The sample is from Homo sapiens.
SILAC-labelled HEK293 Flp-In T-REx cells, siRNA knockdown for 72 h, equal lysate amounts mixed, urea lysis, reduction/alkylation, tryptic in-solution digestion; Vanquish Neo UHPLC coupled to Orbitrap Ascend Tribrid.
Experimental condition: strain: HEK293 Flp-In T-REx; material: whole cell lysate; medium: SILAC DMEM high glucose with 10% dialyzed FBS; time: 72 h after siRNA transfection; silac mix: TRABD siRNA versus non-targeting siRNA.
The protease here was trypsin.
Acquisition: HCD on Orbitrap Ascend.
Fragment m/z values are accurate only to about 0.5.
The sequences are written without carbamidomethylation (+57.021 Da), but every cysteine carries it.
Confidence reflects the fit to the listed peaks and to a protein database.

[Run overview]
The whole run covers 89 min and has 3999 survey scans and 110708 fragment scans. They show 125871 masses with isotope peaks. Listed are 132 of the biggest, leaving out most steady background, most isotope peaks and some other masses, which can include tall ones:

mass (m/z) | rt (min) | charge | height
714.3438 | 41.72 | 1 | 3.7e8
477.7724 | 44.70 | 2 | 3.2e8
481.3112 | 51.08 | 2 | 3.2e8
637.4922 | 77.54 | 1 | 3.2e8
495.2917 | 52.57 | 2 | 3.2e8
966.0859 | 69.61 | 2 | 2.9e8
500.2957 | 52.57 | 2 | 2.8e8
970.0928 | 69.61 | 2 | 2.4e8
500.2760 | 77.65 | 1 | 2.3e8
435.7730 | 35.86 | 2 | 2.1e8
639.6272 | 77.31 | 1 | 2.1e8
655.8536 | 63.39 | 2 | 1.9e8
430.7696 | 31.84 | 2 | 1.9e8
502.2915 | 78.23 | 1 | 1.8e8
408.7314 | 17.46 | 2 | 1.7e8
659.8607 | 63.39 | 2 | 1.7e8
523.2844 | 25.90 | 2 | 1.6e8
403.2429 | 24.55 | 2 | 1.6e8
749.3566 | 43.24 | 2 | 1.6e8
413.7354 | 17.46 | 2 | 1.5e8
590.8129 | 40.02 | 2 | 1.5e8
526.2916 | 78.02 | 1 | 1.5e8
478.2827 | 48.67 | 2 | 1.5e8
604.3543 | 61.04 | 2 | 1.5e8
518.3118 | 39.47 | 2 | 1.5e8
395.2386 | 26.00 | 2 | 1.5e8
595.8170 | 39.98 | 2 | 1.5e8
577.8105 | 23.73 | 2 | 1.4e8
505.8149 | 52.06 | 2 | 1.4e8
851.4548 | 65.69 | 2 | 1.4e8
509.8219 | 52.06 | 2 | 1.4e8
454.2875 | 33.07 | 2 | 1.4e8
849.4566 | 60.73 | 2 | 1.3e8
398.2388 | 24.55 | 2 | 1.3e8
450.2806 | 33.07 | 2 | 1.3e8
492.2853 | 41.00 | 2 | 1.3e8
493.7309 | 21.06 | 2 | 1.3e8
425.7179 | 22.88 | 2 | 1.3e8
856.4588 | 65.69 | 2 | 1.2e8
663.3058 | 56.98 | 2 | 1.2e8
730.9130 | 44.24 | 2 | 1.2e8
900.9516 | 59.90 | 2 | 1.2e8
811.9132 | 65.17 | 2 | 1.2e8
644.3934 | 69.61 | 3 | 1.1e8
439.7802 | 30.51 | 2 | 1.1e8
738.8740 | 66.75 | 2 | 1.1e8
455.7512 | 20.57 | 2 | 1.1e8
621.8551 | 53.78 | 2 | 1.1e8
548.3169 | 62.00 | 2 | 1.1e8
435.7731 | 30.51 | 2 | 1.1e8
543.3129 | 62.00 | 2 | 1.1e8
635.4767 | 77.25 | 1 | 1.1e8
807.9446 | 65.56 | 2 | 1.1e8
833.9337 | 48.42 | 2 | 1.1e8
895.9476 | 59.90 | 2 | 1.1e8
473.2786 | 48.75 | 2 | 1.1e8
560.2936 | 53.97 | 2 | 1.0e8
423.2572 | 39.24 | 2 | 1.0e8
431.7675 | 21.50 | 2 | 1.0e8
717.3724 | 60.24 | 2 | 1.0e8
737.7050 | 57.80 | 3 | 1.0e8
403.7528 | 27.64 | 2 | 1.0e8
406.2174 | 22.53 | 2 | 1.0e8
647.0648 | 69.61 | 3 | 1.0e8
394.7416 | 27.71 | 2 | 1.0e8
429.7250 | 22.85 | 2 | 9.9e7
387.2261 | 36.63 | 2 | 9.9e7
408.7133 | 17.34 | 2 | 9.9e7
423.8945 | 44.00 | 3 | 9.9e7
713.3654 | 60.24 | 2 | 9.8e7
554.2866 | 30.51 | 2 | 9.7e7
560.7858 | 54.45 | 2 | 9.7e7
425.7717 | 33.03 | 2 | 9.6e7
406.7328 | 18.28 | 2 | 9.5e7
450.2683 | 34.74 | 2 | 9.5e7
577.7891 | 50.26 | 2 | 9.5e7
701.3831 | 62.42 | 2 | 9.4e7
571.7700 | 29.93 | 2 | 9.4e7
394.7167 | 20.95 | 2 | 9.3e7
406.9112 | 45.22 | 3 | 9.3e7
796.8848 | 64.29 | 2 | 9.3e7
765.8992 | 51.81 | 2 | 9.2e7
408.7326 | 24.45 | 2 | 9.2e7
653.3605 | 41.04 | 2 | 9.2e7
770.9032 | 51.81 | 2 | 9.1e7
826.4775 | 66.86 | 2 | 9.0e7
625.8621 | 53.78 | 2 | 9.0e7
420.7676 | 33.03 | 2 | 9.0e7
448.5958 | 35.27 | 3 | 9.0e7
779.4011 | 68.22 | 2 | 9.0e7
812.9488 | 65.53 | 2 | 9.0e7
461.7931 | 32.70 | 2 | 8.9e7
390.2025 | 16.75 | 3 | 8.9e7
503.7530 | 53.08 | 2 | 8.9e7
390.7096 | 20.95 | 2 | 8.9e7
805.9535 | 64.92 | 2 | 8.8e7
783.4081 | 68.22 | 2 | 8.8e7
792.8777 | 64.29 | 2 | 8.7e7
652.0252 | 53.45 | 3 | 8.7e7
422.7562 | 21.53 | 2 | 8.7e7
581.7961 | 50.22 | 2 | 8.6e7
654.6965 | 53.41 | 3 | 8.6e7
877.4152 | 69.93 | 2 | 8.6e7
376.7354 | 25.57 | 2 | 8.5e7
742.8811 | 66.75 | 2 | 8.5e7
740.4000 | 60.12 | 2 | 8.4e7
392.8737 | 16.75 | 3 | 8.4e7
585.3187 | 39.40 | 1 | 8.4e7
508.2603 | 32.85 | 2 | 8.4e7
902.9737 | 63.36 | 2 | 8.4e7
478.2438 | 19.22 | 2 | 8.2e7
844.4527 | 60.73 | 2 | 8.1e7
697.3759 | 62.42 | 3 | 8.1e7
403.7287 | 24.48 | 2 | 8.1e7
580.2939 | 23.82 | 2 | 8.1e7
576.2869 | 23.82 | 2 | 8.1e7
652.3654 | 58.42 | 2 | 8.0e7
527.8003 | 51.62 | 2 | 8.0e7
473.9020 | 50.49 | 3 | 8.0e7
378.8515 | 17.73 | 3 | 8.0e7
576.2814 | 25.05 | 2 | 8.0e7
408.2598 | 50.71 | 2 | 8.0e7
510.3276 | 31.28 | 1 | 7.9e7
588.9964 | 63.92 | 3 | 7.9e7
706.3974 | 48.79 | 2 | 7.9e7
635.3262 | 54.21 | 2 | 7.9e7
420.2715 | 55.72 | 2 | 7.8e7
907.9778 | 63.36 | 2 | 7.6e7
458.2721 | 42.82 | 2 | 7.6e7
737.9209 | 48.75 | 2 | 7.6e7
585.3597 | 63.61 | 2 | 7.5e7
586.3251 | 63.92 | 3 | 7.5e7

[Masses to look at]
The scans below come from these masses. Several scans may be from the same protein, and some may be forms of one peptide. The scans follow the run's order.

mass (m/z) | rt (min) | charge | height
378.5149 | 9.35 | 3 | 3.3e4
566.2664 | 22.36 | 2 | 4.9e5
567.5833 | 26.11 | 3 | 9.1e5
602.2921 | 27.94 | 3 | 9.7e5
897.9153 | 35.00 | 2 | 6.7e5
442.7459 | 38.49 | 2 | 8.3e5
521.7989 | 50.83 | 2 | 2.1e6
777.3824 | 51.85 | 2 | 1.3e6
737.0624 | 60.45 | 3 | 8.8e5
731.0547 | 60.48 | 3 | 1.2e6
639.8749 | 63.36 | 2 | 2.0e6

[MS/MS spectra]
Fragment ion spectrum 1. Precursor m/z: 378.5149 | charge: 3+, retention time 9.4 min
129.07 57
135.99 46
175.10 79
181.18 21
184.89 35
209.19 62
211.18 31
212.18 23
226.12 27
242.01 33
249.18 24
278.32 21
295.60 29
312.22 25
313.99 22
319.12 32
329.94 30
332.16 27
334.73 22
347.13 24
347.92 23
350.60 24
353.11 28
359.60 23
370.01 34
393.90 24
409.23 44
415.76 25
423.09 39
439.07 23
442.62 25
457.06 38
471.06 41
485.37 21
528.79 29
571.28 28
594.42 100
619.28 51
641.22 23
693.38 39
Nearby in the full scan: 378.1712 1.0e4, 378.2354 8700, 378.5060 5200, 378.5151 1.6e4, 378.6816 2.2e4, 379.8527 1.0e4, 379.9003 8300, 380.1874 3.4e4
Annotated peaks: 594.42 (y5), 175.10 (b2), 423.09 (b4-H2O), 693.38 (y6), 457.06 (y4), 184.89 (y1), 370.01 (y3), 242.01 (y2), 353.11 (y3-NH3), 415.76 (y7 2+), 347.13 (y6 2+), 439.07 (y4-H2O)
Candidates:
1. SSEHVHSQGR(+10.01), confident, 99%

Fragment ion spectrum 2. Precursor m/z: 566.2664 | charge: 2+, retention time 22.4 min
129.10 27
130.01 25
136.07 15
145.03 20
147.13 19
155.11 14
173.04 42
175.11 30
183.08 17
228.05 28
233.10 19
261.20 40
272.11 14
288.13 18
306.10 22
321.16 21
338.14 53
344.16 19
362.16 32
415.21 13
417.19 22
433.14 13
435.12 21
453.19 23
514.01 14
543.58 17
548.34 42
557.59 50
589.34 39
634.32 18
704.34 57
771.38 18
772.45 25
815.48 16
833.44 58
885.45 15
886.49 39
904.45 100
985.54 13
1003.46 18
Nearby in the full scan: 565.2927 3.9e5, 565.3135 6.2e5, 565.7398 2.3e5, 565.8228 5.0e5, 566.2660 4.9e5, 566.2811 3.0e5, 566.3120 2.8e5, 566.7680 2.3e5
Annotated peaks: 904.45 (y8), 833.44 (y7), 704.34 (y6), 557.59 (prec-H2O 2+), 589.34 (y5), 175.11 (y1), 228.05 (b3), 129.10 (b2), 453.19 (y8 2+), 417.19 (y3 or y7 2+), 1003.46 (y9), 288.13 (y2), 815.48 (y7-H2O), 985.54 (y9-H2O)
Candidates:
1. GAVAEDGDELR, confident, 99%

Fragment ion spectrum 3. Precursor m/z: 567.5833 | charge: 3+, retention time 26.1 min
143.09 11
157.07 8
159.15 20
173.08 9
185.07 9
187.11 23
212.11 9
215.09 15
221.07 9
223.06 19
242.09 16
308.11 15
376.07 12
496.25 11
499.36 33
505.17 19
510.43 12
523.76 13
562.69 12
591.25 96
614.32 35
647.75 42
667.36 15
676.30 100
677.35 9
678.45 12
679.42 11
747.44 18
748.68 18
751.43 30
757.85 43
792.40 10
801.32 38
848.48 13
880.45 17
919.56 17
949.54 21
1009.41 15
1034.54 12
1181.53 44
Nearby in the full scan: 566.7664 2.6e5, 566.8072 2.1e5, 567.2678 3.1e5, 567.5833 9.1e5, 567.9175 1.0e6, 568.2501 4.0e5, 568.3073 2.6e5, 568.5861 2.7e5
Annotated peaks: 676.30 (y12 2+), 591.25 (y10 2+), 1181.53 (y10), 757.85 (y13 2+), 647.75 (y11 2+), 801.32 (y14 2+), 614.32 (y5), 499.36 (y4), 751.43 (y6), 187.11 (b2), 159.15 (a2), 505.17 (y8 2+), 880.45 (y7), 242.09 (y2), 1009.41 (y8), 667.36 (y12-H2O 2+), 562.69 (y9 2+), 496.25 (y8-H2O 2+), 792.40 (y14-H2O 2+), 185.07 (y1)
Candidates:
1. VSYGIGDEEHDQEGR(+10.01), confident, 99%

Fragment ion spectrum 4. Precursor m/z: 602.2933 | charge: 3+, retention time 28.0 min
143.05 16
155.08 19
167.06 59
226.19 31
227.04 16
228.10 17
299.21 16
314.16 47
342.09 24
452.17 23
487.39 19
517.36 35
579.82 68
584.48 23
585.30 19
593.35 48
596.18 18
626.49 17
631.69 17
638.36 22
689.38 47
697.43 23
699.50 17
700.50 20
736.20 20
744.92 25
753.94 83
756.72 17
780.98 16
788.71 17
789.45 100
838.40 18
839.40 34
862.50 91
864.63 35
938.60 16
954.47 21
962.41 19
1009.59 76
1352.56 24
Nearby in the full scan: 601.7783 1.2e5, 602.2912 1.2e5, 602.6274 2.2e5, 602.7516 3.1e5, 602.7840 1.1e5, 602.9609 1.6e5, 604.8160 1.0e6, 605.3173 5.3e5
Annotated peaks: 789.45 (y14 2+), 753.94 (y13 2+), 689.38 (y12 2+), 839.40 (y15 2+), 226.19 (y2), 744.92 (y13-H2O 2+), 452.17 (y4), 155.08 (y1), 228.10 (b3), 631.69 (y11 2+), 299.21 (b4)
Candidates:
1. GAVAEDGDELR(+10.01)TEPEAK(+8.01), confident, 99%

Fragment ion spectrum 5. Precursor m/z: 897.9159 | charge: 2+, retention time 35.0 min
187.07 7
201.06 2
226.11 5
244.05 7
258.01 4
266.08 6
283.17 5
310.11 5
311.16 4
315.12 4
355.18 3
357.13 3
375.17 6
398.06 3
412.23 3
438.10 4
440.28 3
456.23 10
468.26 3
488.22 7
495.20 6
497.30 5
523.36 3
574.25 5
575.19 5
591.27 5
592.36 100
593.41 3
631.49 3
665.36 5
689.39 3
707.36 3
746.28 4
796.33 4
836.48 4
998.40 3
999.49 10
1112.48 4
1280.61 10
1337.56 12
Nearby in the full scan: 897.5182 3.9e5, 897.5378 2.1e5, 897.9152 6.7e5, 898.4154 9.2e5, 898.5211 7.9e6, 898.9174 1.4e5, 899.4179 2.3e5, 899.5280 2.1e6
Annotated peaks: 592.36 (y5), 1337.56 (y12), 1280.61 (y11), 999.49 (y8), 244.05 (a3), 495.20 (y4), 266.08 (y2-NH3), 574.25 (y5-H2O), 283.17 (y2), 665.36 (b8-H2O), 497.30 (b6-H2O), 836.48 (y7), 1112.48 (y9), 796.33 (b9), 689.39 (y6-H2O), 707.36 (y6), 398.06 (y3), 593.41 (y5 isotope), 440.28 (b5-H2O), 201.06 (b2)
Candidates:
1. EAAGEGPALYEDPPDQK(+8.01), confident, 99%

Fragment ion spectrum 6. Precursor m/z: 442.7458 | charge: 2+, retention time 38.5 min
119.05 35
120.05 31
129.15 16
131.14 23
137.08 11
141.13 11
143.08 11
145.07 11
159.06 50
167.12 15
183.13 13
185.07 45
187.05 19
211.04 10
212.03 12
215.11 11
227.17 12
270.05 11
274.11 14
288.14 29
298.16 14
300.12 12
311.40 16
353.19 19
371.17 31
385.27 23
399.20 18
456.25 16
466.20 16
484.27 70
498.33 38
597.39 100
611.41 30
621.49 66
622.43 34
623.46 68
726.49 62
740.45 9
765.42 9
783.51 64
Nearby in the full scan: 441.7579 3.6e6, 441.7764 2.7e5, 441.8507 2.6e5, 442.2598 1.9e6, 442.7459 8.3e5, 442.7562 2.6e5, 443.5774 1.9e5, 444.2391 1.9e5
Annotated peaks: 597.39 (y4), 484.27 (y3), 783.51 (y6), 726.49 (y5), 185.07 (y1), 371.17 (y2), 288.14 (b3), 131.14 (a2), 353.19 (y2-H2O), 466.20 (y3-H2O), 167.12 (y1-H2O), 141.13 (b2-H2O), 270.05 (b3-H2O), 765.42 (y6-H2O)
Candidates:
1. TGEILWR(+10.01), confident, 99%

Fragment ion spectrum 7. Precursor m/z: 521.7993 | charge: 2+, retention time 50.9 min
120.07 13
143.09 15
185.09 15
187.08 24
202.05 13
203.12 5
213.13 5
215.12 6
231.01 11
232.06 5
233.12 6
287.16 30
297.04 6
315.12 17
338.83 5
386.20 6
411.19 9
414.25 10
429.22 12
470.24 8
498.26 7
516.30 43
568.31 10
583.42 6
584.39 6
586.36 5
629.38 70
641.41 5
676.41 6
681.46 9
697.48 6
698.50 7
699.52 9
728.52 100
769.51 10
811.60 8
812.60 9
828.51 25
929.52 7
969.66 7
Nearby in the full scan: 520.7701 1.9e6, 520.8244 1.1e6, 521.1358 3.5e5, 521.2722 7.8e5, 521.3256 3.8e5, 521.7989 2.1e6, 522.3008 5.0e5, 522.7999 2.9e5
Annotated peaks: 728.52 (y6), 629.38 (y5), 516.30 (y4), 287.16 (a4), 315.12 (b4), 185.09 (y1), 202.05 (b3), 120.07 (imm(F)), 429.22 (y3), 414.25 (b5), 411.19 (y3-H2O), 498.26 (y4-H2O), 386.20 (a5), 297.04 (b4-H2O), 586.36 (a7)
Candidates:
1. SGGIVISPFR(+10.01), confident, 99%

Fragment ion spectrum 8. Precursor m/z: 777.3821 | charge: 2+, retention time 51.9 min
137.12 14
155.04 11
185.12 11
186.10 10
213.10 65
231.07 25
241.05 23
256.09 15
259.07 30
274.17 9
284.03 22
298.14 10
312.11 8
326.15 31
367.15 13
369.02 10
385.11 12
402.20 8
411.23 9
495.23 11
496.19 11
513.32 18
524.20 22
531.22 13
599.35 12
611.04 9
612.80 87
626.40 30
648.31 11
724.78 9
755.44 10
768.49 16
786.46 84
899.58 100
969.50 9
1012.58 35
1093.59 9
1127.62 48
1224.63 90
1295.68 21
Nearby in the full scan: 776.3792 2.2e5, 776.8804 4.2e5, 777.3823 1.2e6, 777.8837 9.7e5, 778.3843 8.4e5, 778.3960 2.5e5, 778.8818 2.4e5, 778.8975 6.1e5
Annotated peaks: 899.58 (y7), 1224.63 (y10), 612.80 (y10 2+), 786.46 (y6), 1127.62 (y9), 1012.58 (y8), 626.40 (y5), 259.07 (b2), 231.07 (a2), 241.05 (b2-H2O), 524.20 (b5-H2O), 1295.68 (y11), 513.32 (y4), 256.09 (y2), 137.12 (y1-H2O), 367.15 (y3-H2O), 385.11 (y3), 155.04 (y1), 495.23 (y4-H2O), 648.31 (y11 2+), 312.11 (b3-H2O)
Candidates:
1. EEAPDILCLQETK(+8.01), confident, 99%

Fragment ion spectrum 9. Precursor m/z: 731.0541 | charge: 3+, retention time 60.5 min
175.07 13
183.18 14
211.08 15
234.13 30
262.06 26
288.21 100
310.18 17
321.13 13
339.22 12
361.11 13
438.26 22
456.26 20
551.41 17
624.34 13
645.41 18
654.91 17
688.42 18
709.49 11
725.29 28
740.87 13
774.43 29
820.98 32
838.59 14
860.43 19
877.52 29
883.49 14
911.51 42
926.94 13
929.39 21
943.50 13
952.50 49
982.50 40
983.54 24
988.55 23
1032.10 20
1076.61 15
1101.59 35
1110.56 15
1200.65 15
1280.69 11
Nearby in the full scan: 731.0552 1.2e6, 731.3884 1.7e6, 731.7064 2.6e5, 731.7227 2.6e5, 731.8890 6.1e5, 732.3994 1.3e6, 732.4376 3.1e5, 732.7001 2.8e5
Annotated peaks: 288.21 (y2), 952.50 (b17 2+), 911.51 (y7), 982.50 (y8), 820.98 (y14 2+), 877.52 (y15 2+), 774.43 (y6), 725.29 (prec-H2O 3+), 438.26 (b4), 1032.10 (y18 2+), 456.26 (y7 2+), 645.41 (y5), 688.42 (y18 3+), 551.41 (b5), 654.91 (y11 2+), 1110.56 (b10), 883.49 (b8), 838.59 (b15 2+), 926.94 (y16 2+), 175.07 (y1), 943.50 (b17-H2O 2+), 740.87 (y13 2+), 339.22 (b3), 1280.69 (b12), 709.49 (b13 2+)
Candidates:
1. KPLVLCGDLNVAHEEIDLR, confident, 99%

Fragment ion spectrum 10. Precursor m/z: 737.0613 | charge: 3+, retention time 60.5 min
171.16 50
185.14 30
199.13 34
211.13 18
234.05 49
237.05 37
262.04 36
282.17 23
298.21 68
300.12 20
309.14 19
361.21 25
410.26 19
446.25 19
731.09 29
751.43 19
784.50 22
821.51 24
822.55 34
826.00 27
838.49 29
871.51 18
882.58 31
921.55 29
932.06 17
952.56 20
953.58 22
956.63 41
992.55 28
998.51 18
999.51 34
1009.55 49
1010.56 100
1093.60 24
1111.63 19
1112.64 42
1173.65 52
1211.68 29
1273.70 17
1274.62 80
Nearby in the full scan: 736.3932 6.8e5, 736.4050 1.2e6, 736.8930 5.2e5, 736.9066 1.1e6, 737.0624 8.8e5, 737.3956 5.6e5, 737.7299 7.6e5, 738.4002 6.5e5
Annotated peaks: 298.21 (y2), 234.05 (b2), 956.63 (b17 2+), 882.58 (y15 2+), 185.14 (y1), 731.09 (prec-H2O 3+), 921.55 (y7), 992.55 (y8), 826.00 (y14 2+), 784.50 (y6), 446.25 (b4 or b8 2+), 932.06 (y16 2+)
Candidates:
1. K(+8.01)PLVLCGDLNVAHEEIDLR(+10.01), confident, 99%

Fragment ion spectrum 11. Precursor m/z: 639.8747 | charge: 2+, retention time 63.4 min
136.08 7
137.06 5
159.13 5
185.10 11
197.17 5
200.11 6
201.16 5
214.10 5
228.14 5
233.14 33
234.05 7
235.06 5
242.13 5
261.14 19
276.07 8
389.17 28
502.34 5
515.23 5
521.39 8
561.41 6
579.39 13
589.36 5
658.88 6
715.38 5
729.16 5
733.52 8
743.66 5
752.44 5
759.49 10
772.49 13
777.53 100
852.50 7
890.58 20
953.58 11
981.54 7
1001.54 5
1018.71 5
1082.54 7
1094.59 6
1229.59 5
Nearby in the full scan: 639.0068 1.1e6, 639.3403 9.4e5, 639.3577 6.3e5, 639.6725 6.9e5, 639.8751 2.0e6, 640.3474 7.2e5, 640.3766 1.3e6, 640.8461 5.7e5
Annotated peaks: 777.53 (y7), 233.14 (a2), 389.17 (b3), 890.58 (y8), 261.14 (b2), 579.39 (y5), 185.10 (y1), 759.49 (y7-H2O), 561.41 (y5-H2O), 1094.59 (b10), 1018.71 (y9), 1001.54 (y9-NH3), 502.34 (b4)
Candidates:
1. LFQLPTPPLSR(+10.01), confident, 99%

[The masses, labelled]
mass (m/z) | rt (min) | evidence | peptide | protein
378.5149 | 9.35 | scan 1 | SSEHVHSQGR(+10.01) | EMC1
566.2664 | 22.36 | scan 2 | GAVAEDGDELR | APEX1
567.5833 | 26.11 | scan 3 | VSYGIGDEEHDQEGR(+10.01) | APEX1
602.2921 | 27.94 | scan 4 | GAVAEDGDELR(+10.01)TEPEAK(+8.01) | APEX1
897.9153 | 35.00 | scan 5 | EAAGEGPALYEDPPDQK(+8.01) | APEX1
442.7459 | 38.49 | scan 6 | TGEILWR(+10.01) | EMC1
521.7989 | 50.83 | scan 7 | SGGIVISPFR(+10.01) | CCDC6
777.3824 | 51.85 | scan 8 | EEAPDILCLQETK(+8.01) | APEX1
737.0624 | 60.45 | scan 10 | K(+8.01)PLVLCGDLNVAHEEIDLR(+10.01) | APEX1
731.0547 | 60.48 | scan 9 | KPLVLCGDLNVAHEEIDLR | APEX1
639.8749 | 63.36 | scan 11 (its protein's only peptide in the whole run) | LFQLPTPPLSR(+10.01) | CEPT1 (rests on one peptide)

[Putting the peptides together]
- Scans 1 and 6: 2 peptides of ER membrane protein complex subunit 1 (EMC1, Q8N766). These scans cover residues 70-76 and 715-724 of its 993 residues.
- Scans 2, 3, 4, 5, 8, 9 and 10: 6 peptides of DNA repair nuclease/redox regulator APEX1 (APEX1, P27695). These scans cover residues 8-24, 36-52, 86-98, 142-156 and 203-221 of its 318 residues.